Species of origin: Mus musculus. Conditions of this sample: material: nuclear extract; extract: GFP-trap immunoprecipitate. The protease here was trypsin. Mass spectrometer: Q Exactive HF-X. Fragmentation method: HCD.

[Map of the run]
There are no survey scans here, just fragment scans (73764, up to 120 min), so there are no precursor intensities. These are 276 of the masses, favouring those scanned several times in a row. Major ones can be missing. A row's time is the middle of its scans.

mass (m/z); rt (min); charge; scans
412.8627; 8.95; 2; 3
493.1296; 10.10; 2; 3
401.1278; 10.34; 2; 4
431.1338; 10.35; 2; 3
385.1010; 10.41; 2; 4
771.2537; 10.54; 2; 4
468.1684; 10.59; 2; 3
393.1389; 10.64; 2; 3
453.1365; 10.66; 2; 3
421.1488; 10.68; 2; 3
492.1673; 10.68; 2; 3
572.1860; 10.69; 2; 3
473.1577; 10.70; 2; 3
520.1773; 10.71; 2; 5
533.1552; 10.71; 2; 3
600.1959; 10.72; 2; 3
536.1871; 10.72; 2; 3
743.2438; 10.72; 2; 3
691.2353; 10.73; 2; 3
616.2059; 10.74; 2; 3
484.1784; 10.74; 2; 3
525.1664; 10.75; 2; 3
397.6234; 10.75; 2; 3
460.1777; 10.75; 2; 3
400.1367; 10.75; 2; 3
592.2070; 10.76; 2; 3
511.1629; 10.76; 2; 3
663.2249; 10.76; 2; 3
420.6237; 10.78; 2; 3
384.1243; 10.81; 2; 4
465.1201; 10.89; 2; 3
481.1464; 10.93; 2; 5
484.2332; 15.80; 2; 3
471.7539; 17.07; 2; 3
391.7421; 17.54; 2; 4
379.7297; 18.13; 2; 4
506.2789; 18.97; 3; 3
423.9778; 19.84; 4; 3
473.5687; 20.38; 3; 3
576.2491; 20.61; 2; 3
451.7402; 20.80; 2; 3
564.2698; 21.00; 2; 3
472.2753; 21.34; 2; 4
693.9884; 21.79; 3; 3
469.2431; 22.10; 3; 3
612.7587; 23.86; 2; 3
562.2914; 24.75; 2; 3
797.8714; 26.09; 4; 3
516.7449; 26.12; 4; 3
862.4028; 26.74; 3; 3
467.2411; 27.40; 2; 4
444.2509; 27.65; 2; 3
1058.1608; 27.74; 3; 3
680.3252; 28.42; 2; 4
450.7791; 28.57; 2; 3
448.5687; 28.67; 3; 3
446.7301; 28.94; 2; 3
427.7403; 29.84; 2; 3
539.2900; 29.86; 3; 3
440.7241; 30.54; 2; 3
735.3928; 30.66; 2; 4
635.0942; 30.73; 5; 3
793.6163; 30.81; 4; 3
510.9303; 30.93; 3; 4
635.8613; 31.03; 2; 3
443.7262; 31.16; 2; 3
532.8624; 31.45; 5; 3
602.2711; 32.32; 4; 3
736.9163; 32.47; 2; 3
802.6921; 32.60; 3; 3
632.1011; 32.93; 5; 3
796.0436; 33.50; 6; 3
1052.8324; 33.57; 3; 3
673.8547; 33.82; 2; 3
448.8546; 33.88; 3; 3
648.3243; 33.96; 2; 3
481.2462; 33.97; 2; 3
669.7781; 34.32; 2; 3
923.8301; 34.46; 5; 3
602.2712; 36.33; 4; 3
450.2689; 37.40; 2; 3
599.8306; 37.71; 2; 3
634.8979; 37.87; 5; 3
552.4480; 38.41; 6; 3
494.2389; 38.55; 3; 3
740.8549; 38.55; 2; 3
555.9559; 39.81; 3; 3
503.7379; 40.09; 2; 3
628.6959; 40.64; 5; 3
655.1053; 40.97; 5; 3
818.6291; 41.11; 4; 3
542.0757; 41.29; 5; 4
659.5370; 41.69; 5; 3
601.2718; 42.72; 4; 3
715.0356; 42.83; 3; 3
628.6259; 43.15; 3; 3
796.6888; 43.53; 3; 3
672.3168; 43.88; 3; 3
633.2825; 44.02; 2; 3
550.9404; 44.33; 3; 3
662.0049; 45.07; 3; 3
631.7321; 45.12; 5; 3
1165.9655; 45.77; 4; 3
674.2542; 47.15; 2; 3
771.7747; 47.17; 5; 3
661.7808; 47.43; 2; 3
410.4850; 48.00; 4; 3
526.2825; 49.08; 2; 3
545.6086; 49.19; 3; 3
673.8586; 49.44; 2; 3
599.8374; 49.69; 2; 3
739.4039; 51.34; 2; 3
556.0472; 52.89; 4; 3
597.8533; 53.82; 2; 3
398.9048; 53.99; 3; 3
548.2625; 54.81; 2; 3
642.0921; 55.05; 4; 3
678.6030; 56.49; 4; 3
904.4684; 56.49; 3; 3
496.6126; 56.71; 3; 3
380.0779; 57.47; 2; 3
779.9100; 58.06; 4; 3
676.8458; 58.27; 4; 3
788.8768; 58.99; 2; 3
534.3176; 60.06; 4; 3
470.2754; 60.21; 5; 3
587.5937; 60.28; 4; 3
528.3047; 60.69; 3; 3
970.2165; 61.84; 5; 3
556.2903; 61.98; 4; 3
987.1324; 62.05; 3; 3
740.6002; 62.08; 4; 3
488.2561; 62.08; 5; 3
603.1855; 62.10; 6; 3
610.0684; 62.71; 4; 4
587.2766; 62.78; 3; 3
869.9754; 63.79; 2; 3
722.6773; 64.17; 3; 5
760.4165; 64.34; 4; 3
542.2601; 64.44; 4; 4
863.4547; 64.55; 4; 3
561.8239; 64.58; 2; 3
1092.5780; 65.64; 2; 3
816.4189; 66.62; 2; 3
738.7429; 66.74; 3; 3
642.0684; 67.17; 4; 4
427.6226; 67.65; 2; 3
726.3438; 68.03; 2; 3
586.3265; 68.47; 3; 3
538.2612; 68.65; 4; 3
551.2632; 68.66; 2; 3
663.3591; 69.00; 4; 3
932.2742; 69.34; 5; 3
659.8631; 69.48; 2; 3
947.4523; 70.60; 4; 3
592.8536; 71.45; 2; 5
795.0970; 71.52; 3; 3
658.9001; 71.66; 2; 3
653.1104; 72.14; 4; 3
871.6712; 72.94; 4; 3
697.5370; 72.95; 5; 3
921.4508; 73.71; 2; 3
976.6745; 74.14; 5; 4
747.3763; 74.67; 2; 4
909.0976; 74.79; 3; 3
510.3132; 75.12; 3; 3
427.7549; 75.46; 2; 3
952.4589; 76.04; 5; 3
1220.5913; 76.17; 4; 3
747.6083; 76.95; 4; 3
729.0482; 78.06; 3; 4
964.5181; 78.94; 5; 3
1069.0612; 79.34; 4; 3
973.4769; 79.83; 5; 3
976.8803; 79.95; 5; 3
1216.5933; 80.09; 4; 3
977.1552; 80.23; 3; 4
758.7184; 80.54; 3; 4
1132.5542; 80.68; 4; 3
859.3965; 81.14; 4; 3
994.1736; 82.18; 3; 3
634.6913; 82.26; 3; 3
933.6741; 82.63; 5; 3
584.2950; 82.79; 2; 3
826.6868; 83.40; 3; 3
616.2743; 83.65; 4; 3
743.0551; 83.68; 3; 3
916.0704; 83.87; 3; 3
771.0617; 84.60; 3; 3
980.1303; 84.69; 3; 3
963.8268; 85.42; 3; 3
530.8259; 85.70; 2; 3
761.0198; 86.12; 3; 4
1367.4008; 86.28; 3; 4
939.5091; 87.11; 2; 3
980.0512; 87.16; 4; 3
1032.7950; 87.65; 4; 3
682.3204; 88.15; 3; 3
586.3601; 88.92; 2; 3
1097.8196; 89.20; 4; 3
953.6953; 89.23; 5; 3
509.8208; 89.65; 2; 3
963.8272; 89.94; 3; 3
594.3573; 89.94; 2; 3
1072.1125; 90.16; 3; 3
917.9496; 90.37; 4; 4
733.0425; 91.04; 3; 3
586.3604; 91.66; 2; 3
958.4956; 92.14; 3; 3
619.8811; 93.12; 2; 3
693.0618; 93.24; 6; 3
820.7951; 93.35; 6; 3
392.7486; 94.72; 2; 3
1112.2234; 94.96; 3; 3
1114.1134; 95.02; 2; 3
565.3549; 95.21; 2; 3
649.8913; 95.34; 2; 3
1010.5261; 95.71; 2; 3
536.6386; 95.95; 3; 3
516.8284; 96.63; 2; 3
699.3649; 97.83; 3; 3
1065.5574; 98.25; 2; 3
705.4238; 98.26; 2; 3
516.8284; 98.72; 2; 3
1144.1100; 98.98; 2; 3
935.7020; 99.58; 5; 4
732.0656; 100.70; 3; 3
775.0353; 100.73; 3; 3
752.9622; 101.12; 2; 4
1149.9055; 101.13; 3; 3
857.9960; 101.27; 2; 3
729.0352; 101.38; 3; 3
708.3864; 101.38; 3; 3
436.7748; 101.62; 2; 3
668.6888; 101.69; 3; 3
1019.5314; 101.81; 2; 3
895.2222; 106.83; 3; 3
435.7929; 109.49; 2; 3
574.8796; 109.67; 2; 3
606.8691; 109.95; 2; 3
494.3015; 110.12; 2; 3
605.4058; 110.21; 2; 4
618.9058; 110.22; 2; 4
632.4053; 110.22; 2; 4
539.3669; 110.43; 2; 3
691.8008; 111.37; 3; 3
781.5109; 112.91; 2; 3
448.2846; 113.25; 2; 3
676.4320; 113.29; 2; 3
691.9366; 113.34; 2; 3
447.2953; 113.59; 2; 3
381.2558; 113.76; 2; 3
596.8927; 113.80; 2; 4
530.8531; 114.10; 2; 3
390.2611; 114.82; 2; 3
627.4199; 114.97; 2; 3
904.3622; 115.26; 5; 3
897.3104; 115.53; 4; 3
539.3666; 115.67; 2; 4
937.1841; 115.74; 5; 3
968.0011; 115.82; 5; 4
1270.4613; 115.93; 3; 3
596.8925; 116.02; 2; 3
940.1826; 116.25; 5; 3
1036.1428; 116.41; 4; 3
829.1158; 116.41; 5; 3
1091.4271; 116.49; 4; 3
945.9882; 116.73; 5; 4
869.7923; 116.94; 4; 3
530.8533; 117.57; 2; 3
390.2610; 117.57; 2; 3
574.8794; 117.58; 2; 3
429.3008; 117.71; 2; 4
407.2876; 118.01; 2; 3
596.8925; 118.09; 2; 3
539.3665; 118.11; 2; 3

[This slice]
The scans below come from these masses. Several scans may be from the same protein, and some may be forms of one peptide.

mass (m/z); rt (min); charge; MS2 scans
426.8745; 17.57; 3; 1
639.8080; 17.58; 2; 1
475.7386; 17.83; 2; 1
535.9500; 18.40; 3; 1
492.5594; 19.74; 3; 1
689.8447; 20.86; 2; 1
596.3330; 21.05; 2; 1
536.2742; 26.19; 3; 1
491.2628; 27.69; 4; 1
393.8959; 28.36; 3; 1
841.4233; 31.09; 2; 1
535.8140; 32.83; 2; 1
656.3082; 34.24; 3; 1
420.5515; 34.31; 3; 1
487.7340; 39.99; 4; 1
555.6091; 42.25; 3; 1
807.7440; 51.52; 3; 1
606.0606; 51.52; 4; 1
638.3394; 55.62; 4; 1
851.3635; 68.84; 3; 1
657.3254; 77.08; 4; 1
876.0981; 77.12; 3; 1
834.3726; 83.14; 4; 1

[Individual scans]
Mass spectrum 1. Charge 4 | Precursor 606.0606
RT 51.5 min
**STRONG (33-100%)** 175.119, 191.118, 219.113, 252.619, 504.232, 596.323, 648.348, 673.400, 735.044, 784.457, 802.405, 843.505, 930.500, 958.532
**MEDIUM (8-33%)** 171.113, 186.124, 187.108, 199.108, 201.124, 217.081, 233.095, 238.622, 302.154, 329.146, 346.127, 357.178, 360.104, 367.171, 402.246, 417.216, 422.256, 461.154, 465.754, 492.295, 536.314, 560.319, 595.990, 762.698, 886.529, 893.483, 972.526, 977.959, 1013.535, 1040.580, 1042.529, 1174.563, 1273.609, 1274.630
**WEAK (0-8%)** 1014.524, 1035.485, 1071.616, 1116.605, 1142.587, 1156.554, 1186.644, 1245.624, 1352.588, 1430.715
Best hit: AFMEPLRSNASTSVKGDLDLNR
Reliability: 0.90
Runners-up: -
Fragment ions:
ion	m/z
y1	175.119
y3	402.246
y7	802.405
y8	930.500
y8^2	465.754
y10	1116.605
y18^3	648.348
y20^3	735.044
b2	219.113
a2	191.118
Probably co-isolated: HGATHVFASKESEITDEDIDGILERGAK, 5+, precursor 605.90. Ions: b4 367.171, b5 504.232, y5 560.319, y6 673.400, y8 843.505, y9 958.532, y10 1071.616, y11 1186.644, y13 1430.715

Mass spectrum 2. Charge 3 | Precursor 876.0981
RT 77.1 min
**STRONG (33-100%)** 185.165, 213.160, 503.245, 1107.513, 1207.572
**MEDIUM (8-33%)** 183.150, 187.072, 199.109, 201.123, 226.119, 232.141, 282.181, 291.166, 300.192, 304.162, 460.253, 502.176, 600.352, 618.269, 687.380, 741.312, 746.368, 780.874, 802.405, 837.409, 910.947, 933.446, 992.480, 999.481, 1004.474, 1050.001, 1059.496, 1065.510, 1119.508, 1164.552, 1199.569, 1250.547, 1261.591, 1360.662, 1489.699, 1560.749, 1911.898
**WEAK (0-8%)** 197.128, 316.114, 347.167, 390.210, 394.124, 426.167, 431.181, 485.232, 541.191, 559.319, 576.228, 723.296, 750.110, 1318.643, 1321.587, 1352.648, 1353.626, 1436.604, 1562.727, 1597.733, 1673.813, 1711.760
Best hit: VLSLDDYFIAEVEKEEKDPDSGK
Reliability: 0.99
Runners-up: -
Fragment ions:
ion	m/z
y3	291.166
y5	503.245
y6	618.269
y7	746.368
y11	1261.591
y12	1360.662
y13	1489.699
y14	1560.749
y14^2	780.874
y15	1673.813
y15^2	837.409
y16^2	910.947
y17^2	992.480
y18^2	1050.001
y19^2	1107.513
y21^2	1207.572
b2	213.160
b3	300.192
y5-H2O	485.232
b3-H2O	282.181
a2	185.165
int. LS	201.123
int. DDY	394.124
int. DYF	426.167
int. DDYF	541.191

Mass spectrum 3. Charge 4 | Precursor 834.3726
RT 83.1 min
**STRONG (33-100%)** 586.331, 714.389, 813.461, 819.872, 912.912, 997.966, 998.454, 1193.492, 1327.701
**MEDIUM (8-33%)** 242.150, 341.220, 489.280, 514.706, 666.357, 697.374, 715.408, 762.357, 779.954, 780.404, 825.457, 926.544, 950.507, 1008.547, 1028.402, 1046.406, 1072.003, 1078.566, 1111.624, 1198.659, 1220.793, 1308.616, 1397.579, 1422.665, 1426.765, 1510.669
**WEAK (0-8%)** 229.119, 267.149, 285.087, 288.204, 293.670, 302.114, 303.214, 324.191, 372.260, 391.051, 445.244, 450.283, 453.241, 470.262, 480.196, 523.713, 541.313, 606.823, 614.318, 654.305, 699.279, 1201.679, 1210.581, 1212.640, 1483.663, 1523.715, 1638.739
Best hit: QERWDEDSFFGLWDTNDDQGLNSEFKR
Reliability: 0.99
Runners-up: -
Fragment ions:
ion	m/z
y2	303.214
y3	450.283
y5	666.357
y6	780.404
y8	950.507
y9	1078.566
y11	1308.616
y12	1422.665
y13	1523.715
y13^2	762.357
y14	1638.739
y14^2	819.872
y15^2	912.912
y17^2	997.966
b7^2	480.196
b8^2	523.713
b9	1193.492
b11	1397.579
b12	1510.669
b8-H2O	1028.402
b8-H2O^2	514.706

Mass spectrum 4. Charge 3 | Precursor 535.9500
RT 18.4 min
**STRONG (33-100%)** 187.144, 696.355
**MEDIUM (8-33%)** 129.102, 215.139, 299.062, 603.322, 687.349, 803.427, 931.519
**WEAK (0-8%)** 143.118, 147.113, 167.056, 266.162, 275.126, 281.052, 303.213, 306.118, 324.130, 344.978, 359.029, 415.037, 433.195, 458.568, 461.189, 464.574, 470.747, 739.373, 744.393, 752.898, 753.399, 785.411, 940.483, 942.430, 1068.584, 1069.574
Best hit: TLADHHKEELERK
Reliability: 0.99
Runners-up: -
Fragment ions:
ion	m/z
y1	147.113
y2	303.213
y7	931.519
y8	1068.584
y9^2	603.322
y11^2	696.355
y11^3	464.574
y12^2	752.898
b2	215.139
y1-H2O	129.102
y11-H2O^2	687.349
b7-H2O	785.411
a2	187.144
parent^2	803.427
int. HK	266.162
int. HH	275.126
int. ADH	324.130
int. ADHH	461.189
y12^2+i	753.399

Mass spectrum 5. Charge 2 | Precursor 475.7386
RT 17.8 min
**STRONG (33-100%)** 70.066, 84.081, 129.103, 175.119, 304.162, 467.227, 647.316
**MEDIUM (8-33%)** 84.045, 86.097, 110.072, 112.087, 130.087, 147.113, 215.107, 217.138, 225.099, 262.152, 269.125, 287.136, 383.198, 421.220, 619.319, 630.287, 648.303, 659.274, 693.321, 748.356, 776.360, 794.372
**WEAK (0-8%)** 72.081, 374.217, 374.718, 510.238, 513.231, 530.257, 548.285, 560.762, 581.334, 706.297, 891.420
Best hit: RTYPEER
Reliability: 0.99
Runners-up: -
Fragment ions:
ion	m/z
y1	175.119
y2	304.162
y4	530.257
y5	693.321
y6	794.372
b3	421.220
b5	647.316
b6	776.360
y2-NH3	287.136
y4-NH3	513.231
b5-NH3	630.287
a5	619.319
parent-NH3^2	467.227
imm P	70.066
imm E-H2O	84.045
imm R-NH3	112.087

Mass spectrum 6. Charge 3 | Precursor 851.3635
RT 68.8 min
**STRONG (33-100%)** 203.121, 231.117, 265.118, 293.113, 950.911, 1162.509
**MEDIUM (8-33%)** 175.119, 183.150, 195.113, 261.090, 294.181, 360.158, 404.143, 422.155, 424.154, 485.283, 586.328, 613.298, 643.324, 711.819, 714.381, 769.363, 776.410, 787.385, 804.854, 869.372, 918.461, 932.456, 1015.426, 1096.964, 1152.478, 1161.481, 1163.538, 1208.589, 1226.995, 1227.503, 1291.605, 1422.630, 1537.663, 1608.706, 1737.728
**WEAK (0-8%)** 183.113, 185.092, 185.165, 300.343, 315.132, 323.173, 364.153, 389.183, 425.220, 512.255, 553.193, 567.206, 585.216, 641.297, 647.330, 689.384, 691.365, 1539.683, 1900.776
Best hit: VMEYEYEADMEETYRTSMFK
Reliability: 0.99
Runners-up: -
Fragment ions:
ion	m/z
y2	294.181
y3	425.220
y4	512.255
y5	613.298
y7	932.456
y10	1291.605
y11	1422.630
y11^2	711.819
y12	1537.663
y13	1608.706
y13^2	804.854
y14	1737.728
y14^2	869.372
y15	1900.776
y15^2	950.911
y17^2	1096.964
y18^2	1161.481
y19^2	1226.995
b2	231.117
b3	360.158
b8	1015.426
y18-H2O^2	1152.478
a2	203.121
int. ME	261.090
int. TY	265.118
int. EY	293.113
int. EYE-H2O	404.143
int. EYE	422.155
int. MEY	424.154
int. MEYE	553.193
int. EYEY	585.216
y19^2+i	1227.503

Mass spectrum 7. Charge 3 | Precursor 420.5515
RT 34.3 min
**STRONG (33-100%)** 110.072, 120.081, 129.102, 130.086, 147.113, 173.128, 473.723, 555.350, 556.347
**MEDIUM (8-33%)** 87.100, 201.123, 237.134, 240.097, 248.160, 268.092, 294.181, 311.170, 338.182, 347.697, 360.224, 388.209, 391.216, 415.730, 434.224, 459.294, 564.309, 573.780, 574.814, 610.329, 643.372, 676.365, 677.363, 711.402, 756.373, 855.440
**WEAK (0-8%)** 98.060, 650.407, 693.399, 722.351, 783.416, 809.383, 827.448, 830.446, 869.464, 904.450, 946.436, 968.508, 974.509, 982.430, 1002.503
Best hit: ITVHSS(+79.97)PPLTK
Reliability: 0.95
Runners-up: -
Fragment ions:
ion	m/z
y1	147.113
y2	248.160
y5	555.350
y6	722.351
y7	809.383
y8	946.436
y8^2	473.723
y10^2	573.780
y1-H2O	129.102
y1-NH3	130.086
y7-H3PO4	711.402
int. TVH	338.182
imm H	110.072

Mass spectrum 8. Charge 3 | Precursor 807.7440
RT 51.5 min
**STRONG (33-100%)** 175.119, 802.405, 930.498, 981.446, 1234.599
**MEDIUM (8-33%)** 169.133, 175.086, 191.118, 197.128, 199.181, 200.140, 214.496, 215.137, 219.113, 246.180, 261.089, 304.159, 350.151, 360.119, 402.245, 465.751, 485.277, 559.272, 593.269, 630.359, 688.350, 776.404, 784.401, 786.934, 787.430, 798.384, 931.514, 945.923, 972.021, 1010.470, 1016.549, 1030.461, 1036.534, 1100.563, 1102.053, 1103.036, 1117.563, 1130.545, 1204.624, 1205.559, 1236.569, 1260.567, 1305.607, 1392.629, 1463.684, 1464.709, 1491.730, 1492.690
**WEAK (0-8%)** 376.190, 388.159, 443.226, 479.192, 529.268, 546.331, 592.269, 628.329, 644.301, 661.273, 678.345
Same neutral mass as scan 1, at another charge and at about the same time. Recurring here: that scan's b2, y1, y3, y7, y8 and y8^2.
Best hit: AFMEPLRSNASTSVKGDLDLNR
Reliability: 0.99
Runners-up: -
Fragment ions:
ion	m/z
y1	175.119
y3	402.245
y5	630.359
y7	802.405
y8	930.498
y8^2	465.751
y13^2	688.350
y18^2	972.021
y19^2	1036.534
y20^2	1102.053
b2	219.113
b3	350.151
b4	479.192
b10	1117.563
b10^2	559.272
b12	1305.607
b14	1491.730
y7-H2O	784.401
b12-H2O^2	644.301
a2	191.118
int. ME	261.089

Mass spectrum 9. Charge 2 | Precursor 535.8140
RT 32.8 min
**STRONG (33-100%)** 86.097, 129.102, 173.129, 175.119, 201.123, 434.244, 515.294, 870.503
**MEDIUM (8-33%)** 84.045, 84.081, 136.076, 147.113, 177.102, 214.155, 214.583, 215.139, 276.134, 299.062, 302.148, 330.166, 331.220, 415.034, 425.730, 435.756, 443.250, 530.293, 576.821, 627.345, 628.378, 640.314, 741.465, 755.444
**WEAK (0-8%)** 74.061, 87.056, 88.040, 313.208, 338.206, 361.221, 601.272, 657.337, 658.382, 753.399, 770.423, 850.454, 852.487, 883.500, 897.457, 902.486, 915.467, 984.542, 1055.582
Best hit: TVELLPKDR
Reliability: 0.99
Runners-up: -
Fragment ions:
ion	m/z
y1	175.119
y4	515.294
y5	628.378
y6	741.465
y7	870.503
y7^2	435.756
b2	201.123
b3	330.166
b4	443.250
y7-H2O	852.487
a1	74.061
a2	173.129
imm E-H2O	84.045
imm K-NH3	84.081
imm L/I	86.097
imm D	88.040
Probably co-isolated: QLLTPATGAPKPQGTK, 3+, precursor 536.64. Ions: y1 147.113, y5 530.293, y7 755.444, y9 883.500, y10 984.542, y11 1055.582

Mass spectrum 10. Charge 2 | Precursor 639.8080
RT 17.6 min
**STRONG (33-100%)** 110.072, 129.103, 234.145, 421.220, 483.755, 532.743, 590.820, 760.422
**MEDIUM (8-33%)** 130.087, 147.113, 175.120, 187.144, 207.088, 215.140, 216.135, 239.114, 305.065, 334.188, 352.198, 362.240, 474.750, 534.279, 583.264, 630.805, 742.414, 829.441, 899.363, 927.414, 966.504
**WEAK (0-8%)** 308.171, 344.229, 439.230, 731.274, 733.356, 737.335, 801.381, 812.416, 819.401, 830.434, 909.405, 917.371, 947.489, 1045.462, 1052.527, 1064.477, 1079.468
Best hit: ITHS(+79.97)PDSVKSK
Reliability: 0.99
Runners-up: -
Fragment ions:
ion	m/z
y1	147.113
y2	234.145
y3	362.240
y7	760.422
y8	927.414
y9	1064.477
y9^2	532.743
y10^2	583.264
b2	215.140
b3	352.198
b6	731.274
b8	917.371
b9	1045.462
y1-H2O	129.103
y1-NH3	130.087
y2-H2O	216.135
y3-H2O	344.229
y7-H2O	742.414
y8-H3PO4	829.441
y8-H2O	909.405
y9-H3PO4	966.504
y9-H3PO4^2	483.755
y10-H3PO4^2	534.279
b3-H2O	334.188
b4-H3PO4	421.220
b8-H3PO4	819.401
b8-H2O	899.363
b9-H3PO4	947.489
a2	187.144
parent-H3PO4^2	590.820
parent-H2O^2	630.805
int. TH	239.114
int. HS(+79.97)	305.065
imm H	110.072

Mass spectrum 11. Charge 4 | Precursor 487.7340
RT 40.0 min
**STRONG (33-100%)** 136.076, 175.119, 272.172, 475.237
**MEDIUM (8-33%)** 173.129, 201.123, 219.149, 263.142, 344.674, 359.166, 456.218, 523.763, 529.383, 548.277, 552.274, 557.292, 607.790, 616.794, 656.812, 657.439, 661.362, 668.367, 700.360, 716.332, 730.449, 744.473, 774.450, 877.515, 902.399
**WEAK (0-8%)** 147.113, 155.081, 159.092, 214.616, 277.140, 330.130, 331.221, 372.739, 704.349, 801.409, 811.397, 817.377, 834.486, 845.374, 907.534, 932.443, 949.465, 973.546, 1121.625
Best hit: SDRPPYEGPPMFGGERR
Reliability: 0.99
Runners-up: -
Fragment ions:
ion	m/z
y1	175.119
y2	331.221
y8	949.465
y8^2	475.237
y9^2	523.763
y10^2	552.274
y11^2	616.794
b3	359.166
b4	456.218
b5^2	277.140
b6	716.332
b7	845.374
b8	902.399
y6-NH3	704.349
y8-NH3	932.443
y11-H2O^2	607.790
int. GP	155.081
imm Y	136.076
Probably co-isolated: KDVDVYSQILRK, 3+, precursor 488.61. Ions: y1 147.113, y4 529.383, b5 557.292, y5 657.439, y6 744.473, y7 907.534, y9 1121.625

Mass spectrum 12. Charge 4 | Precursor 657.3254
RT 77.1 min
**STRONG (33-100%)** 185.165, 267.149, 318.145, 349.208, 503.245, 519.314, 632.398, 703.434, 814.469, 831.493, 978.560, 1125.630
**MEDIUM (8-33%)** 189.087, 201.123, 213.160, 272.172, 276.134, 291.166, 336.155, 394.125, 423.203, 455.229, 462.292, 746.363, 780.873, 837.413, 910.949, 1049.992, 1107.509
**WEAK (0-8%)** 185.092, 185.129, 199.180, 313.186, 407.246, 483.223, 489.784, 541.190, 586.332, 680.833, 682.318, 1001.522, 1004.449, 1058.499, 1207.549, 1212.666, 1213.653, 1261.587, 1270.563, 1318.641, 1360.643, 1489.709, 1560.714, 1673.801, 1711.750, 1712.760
Same neutral mass as scan 2, in a different charge state and at about the same time. Recurring here: that scan's y13, y14^2, y15, y15^2, y16^2, y18^2, y19^2 and y21^2.
Best hit: VLSLDDYFIAEVEKEEKDPDSGK
Reliability: 0.99
Runners-up: -
Fragment ions:
ion	m/z
y3	291.166
y5	503.245
y7	746.363
y9	1004.449
y11	1261.587
y12	1360.643
y12^2	680.833
y13	1489.709
y14	1560.714
y14^2	780.873
y15	1673.801
y15^2	837.413
y16^2	910.949
y18^2	1049.992
y19^2	1107.509
y21^2	1207.549
b2	213.160
a2	185.165
int. DDY	394.125
int. DDYF	541.190
Probably co-isolated: TSFFQALGITTK, 2+, precursor 657.36. Ions: b2 189.087, b3 336.155, y3 349.208, y4 462.292, b4 483.223, y5 519.314, y6 632.398, b6 682.318, y7 703.434, y8 831.493, y9 978.560, y10 1125.630, y11 1212.666

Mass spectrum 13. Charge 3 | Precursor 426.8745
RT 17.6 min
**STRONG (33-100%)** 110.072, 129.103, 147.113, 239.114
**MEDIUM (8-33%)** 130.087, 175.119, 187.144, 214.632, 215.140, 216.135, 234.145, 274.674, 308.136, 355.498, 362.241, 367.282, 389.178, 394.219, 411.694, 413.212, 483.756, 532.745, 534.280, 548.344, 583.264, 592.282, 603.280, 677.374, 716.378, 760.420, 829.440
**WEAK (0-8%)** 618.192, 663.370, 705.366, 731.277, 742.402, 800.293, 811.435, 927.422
Same neutral mass as scan 10, in a different charge state and at about the same time. The peaks in common include that scan's b6, y1, y2, y3, y7, y8, y9^2 and y10^2.
Best hit: ITHS(+79.97)PDSVKSK
Reliability: 0.98
Runners-up: -
Fragment ions:
ion	m/z
y1	147.113
y2	234.145
y3	362.241
y5	548.344
y5^2	274.674
y6	663.370
y7	760.420
y8	927.422
y9^2	532.745
y9^3	355.498
y10^2	583.264
y10^3	389.178
b2	215.140
b6	731.277
y1-H2O	129.103
y1-NH3	130.087
y2-H2O	216.135
y8-H3PO4	829.440
y9-H3PO4^2	483.756
y10-H3PO4^2	534.280
b7-H2O	800.293
a2	187.144
parent-H3PO4^3	394.219
int. TH	239.114
imm H	110.072

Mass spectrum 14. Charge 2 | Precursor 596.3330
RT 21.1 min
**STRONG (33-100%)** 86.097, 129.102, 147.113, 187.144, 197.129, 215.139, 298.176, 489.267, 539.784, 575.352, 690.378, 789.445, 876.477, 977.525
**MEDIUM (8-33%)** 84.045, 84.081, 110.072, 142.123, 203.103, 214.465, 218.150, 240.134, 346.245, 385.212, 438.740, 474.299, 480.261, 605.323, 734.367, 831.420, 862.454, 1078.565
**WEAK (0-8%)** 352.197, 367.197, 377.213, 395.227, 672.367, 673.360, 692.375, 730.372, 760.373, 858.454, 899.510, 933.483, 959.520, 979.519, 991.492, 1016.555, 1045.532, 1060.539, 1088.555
Best hit: LTTSVDTQKAK
Reliability: 0.99
Runners-up: -
Fragment ions:
ion	m/z
y1	147.113
y2	218.150
y3	346.245
y4	474.299
y5	575.352
y6	690.378
y7	789.445
y7^2	395.227
y8	876.477
y8^2	438.740
y9	977.525
y9^2	489.267
y10	1078.565
b2	215.139
y1-H2O	129.102
y6-H2O	672.367
y9-H2O	959.520
y9-H2O^2	480.261
b2-H2O	197.129
b3-H2O	298.176
b4-H2O	385.212
a2	187.144
int. TT	203.103
imm Q-NH3	84.045
imm K-NH3	84.081
imm L/I	86.097

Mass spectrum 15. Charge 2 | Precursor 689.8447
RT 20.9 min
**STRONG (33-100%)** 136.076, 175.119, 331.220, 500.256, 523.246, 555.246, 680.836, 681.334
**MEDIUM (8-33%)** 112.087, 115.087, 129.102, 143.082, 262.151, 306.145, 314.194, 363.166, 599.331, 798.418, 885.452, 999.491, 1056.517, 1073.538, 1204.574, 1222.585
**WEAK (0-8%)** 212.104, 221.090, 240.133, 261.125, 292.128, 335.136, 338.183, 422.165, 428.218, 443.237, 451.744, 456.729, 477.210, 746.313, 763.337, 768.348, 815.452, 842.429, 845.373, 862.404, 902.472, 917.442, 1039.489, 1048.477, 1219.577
Best hit: AAYGNSQAVGERR
Reliability: 0.99
Runners-up: -
Fragment ions:
ion	m/z
y1	175.119
y2	331.220
y7	815.452
y8	902.472
y8^2	451.744
y10	1073.538
b2	143.082
b3	306.145
b4	363.166
b5	477.210
b8	763.337
b9	862.404
b11	1048.477
b12	1204.574
y2-NH3	314.194
y3-NH3	443.237
y4-NH3	500.256
y5-NH3	599.331
y7-NH3	798.418
y8-NH3	885.452
y9-NH3	999.491
y10-NH3	1056.517
y11-NH3	1219.577
b8-NH3	746.313
b9-NH3	845.373
a2	115.087
parent-H2O^2	680.836
parent-NH3^2	681.334
int. YG	221.090
int. AYG	292.128
int. YGN	335.136
int. YGNS	422.165
imm R-NH3	112.087
imm Y	136.076

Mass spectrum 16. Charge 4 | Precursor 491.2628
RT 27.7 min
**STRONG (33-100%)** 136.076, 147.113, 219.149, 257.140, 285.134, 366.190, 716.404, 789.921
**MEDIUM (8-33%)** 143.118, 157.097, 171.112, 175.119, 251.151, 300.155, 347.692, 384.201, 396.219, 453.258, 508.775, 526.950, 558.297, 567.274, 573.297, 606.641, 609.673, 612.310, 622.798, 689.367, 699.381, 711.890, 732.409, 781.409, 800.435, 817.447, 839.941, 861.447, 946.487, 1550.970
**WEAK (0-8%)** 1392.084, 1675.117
Best hit: HFVGPRPPQETGERLNK
Reliability: 0.99
Runners-up: -
Fragment ions:
ion	m/z
y1	147.113
y6	716.404
y7	817.447
y8	946.487
y14^2	789.921
y14^3	526.950
b2	285.134
b3	384.201
b6^2	347.692
b7^2	396.219
b9^2	508.775
b10^2	573.297
y6-NH3	699.381
y7-NH3	800.435
y14-NH3^2	781.409
b3-H2O	366.190
a2	257.140
int. VG	157.097

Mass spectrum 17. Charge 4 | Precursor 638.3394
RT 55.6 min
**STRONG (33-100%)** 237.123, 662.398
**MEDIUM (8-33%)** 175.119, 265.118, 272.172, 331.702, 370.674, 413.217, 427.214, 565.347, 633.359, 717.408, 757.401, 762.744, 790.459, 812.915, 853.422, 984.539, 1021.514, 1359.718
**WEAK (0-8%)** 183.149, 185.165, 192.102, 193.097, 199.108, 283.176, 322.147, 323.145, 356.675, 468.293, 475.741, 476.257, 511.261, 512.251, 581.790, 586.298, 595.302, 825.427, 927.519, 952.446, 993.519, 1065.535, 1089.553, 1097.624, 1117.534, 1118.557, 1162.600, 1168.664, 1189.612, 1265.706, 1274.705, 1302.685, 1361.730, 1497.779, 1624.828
Best hit: TYPEERMPLPAPALGHQPPPVPR
Reliability: 0.99
Runners-up: -
Fragment ions:
ion	m/z
y1	175.119
y2	272.172
y4	468.293
y5	565.347
y5^2	283.176
y6	662.398
y6^2	331.702
y7	790.459
y8	927.519
y9	984.539
y10	1097.624
y11	1168.664
y12	1265.706
y12^2	633.359
y14^2	717.408
y21^3	762.744
b2	265.118
b9	1117.534
a2	237.123
int. GHQ	323.145

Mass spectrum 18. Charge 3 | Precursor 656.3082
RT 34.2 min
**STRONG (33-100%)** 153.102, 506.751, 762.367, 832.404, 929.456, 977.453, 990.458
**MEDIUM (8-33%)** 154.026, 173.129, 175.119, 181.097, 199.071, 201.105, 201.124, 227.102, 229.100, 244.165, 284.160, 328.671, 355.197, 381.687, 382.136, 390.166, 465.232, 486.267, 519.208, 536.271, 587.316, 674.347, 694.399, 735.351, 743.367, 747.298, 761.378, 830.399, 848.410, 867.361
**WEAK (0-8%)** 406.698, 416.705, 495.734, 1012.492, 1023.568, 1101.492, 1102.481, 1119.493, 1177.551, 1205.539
Best hit: RVTETSSSEPMPEYEPK
Reliability: 0.99
Runners-up: -
Fragment ions:
ion	m/z
y2	244.165
y4	536.271
y6	762.367
y6^2	381.687
y8	990.458
y8^2	495.734
y9	1119.493
b4	486.267
b5	587.316
b6	674.347
b7	761.378
b8	848.410
b9	977.453
b11	1205.539
y3-H2O	355.197
y9-H2O	1101.492
y9-NH3	1102.481
b6-H2O^2	328.671
b7-H2O	743.367
b8-H2O	830.399
a11	1177.551
int. VT-CO	173.129
int. PM-CO	201.105
int. VT	201.124
int. EP	227.102
int. PM	229.100
int. PEY	390.166
int. PEYE	519.208
int. PMPEYE	747.298

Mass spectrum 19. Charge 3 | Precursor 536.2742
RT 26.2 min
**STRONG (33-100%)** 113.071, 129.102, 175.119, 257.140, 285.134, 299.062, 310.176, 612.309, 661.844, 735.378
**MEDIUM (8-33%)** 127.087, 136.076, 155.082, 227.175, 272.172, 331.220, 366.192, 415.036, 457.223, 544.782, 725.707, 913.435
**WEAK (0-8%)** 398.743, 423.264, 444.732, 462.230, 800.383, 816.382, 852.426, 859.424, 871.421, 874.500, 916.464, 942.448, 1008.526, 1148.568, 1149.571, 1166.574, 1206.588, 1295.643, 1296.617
Relative to scan 16, this peptide measures about 355.22 Da lighter. The peaks in common include that scan's b2. Shifted by that mass, divided by the ion's charge: scan 16's y7 to 462.230 (y4 here), y14^2 to 612.309 (y11^2 here).
Best hit: HFVGPRPPQETGER
Reliability: 0.99
Runners-up: -
Fragment ions:
ion	m/z
y1	175.119
y4	462.230
y7	816.382
y8	913.435
y8^2	457.223
y11^2	612.309
y12^2	661.844
y13^2	735.378
b2	285.134
y10-H2O	1148.568
y10-NH3	1149.571
y11-NH3	1206.588
b3-H2O	366.192
a2	257.140
int. GP-CO	127.087
int. GP	155.082

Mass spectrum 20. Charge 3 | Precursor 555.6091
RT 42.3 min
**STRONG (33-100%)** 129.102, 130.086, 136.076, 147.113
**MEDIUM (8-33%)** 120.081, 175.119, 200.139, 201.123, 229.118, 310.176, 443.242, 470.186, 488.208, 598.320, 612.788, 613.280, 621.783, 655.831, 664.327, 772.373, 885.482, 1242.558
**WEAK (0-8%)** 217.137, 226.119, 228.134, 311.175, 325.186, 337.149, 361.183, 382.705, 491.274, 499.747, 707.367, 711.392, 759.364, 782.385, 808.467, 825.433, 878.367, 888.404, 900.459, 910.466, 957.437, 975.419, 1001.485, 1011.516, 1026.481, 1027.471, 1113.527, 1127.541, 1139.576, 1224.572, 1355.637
Best hit: (-17.03)-QDKDVDRSVSEIYK
Reliability: 0.99
Runners-up: -
Fragment ions:
ion	m/z
y1	147.113
y2	310.176
y7	825.433
y8^2	491.274
y10^2	598.320
y11^2	655.831
b4	470.186
b9	1026.481
b10	1113.527
b11	1242.558
b11^2	621.783
b12	1355.637
y1-H2O	129.102
y1-NH3	130.086
b3-H2O	337.149
imm Y	136.076
Probably co-isolated: SREDLSAQPVQTKFPAYER, 4+, precursor 556.29. Ions: y1 175.119, b4 488.208, b7 759.364, y6 782.385, y9 1139.576

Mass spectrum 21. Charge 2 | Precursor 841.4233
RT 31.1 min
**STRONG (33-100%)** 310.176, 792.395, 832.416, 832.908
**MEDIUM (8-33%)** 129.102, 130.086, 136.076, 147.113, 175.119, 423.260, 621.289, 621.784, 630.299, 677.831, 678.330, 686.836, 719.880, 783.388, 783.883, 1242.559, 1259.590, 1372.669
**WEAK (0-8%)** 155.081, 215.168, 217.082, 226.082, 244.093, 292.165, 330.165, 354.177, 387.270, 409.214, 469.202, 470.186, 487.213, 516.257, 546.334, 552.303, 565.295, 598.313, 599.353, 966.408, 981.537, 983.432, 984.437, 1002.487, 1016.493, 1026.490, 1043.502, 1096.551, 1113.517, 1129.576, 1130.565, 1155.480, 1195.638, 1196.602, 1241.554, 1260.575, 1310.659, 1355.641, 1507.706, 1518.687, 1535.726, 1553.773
Against scan 20, this peptide measures about 17.03 Da heavier. Recurring here: that scan's y1, y2 and y10^2. Moved by the same mass, divided by the ion's charge: scan 20's b4 to 487.213, b9 to 1043.502, b11 to 1259.590, b11^2 to 630.299, b12 to 1372.669.
Best hit: QDKDVDRSVSEIYK
Reliability: 0.99
Runners-up: -
Fragment ions:
ion	m/z
y1	147.113
y2	310.176
y3	423.260
y4	552.303
y8	981.537
y9	1096.551
y10	1195.638
y10^2	598.313
y11	1310.659
y12^2	719.880
y13	1553.773
b2	244.093
b4	487.213
b9	1043.502
b11	1259.590
b11^2	630.299
b12	1372.669
b12^2	686.836
b13	1535.726
y1-H2O	129.102
y1-NH3	130.086
y2-H2O	292.165
b2-H2O	226.082
b3-H2O	354.177
b4-H2O	469.202
b4-NH3	470.186
b9-NH3	1026.490
b10-NH3	1113.517
b11-H2O	1241.554
b11-NH3	1242.559
b11-H2O^2	621.289
b11-NH3^2	621.784
b12-NH3	1355.641
b12-H2O^2	677.831
b12-NH3^2	678.330
b13-NH3	1518.687
parent-H2O^2	832.416
parent-NH3^2	832.908
int. SE	217.082
int. SEI	330.165
imm Y	136.076

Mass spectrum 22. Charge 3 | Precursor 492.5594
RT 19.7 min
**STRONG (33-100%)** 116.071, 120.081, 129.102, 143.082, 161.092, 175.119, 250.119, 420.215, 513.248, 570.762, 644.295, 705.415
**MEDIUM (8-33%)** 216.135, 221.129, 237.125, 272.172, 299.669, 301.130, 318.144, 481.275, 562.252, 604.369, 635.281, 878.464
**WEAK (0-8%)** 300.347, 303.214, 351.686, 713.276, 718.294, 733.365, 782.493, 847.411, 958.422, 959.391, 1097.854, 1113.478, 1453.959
Best hit: STFDADHAGQRDR
Reliability: 0.99
Runners-up: -
Fragment ions:
ion	m/z
y1	175.119
y6^2	351.686
y7^2	420.215
y9^2	513.248
y10^2	570.762
y11^2	644.295
y10-NH3^2	562.252
b3-H2O	318.144
a2	161.092
imm F	120.081

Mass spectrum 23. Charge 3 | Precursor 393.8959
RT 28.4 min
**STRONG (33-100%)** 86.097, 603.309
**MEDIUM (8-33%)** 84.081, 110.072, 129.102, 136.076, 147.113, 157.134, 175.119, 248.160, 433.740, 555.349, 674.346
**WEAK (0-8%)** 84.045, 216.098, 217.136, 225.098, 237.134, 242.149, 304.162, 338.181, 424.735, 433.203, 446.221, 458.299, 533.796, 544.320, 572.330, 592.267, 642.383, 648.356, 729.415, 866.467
Compared with scan 7, this peptide measures about 79.97 Da lighter. Shared peaks include scan 7's y1, y2 and y5. Shifted by that mass, divided by the ion's charge: that scan's y6 to 642.383, y7 to 729.415, y8 to 866.467, y8^2 to 433.740, y10^2 to 533.796.
Best hit: ITVHSSPPLTK
Reliability: 0.99
Runners-up: -
Fragment ions:
ion	m/z
y1	147.113
y2	248.160
y4	458.299
y5	555.349
y6	642.383
y7	729.415
y8	866.467
y8^2	433.740
y10^2	533.796
y1-H2O	129.102
y8-H2O^2	424.735
b6-H2O^2	304.162
int. HS	225.098
int. VH	237.134
int. TVH	338.181
imm K-NH3	84.081
imm L/I	86.097
imm H	110.072
Probably co-isolated: LAGIEER, 2+, precursor 394.22. Ions: y1 175.119, b3 242.149, y3 433.203, y5 603.309, y6 674.346

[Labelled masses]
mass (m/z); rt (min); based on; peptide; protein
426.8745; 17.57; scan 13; ITHS(+79.97)PDSVKSK; Jmjd1c
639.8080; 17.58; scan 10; ITHS(+79.97)PDSVKSK; Jmjd1c
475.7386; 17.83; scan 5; RTYPEER; Ylpm1
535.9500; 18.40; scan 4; TLADHHKEELERK; Jmjd1c
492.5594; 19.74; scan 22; STFDADHAGQRDR; Ylpm1
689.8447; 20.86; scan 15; AAYGNSQAVGERR; Jmjd1c
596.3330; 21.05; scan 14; LTTSVDTQKAK; Jmjd1c
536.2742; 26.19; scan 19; HFVGPRPPQETGER; Jmjd1c
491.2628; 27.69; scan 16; HFVGPRPPQETGERLNK; Jmjd1c
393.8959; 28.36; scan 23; ITVHSSPPLTK; Jmjd1c
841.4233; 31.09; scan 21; QDKDVDRSVSEIYK; Jmjd1c
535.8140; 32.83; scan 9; TVELLPKDR; Jmjd1c
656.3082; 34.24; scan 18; RVTETSSSEPMPEYEPK; Jmjd1c
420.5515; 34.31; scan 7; ITVHSS(+79.97)PPLTK; Jmjd1c
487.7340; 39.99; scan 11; SDRPPYEGPPMFGGERR; Ylpm1
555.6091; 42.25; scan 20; (-17.03)-QDKDVDRSVSEIYK; Jmjd1c
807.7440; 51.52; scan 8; AFMEPLRSNASTSVKGDLDLNR; Jmjd1c
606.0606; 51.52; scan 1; AFMEPLRSNASTSVKGDLDLNR; Jmjd1c
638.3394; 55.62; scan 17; TYPEERMPLPAPALGHQPPPVPR; Ylpm1
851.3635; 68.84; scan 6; VMEYEYEADMEETYRTSMFK; Ylpm1
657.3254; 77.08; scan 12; VLSLDDYFIAEVEKEEKDPDSGK; Ylpm1
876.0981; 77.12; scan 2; VLSLDDYFIAEVEKEEKDPDSGK; Ylpm1
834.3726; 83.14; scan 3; QERWDEDSFFGLWDTNDDQGLNSEFKR; Ylpm1

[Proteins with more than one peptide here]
- Scans 1, 4, 7, 8, 9, 10, 13, 14, 15, 16, 18, 19, 20, 21 and 23: 11 peptides of Probable JmjC domain-containing histone demethylation protein 2C (Jmjd1c, Q69ZK6). These scans cover residues 205-221, 309-317, 446-456, 468-491, 757-802, 814-830 and 879-892 of its 2350 residues.
- Scans 2, 3, 5, 6, 11, 12, 17 and 22: 7 peptides of YLP motif-containing protein 1 (Ylpm1, D3YWX2). These scans cover residues 1566-1592, 1668-1680, 1763-1802, 1861-1883 and 1889-1908 of its 2139 residues.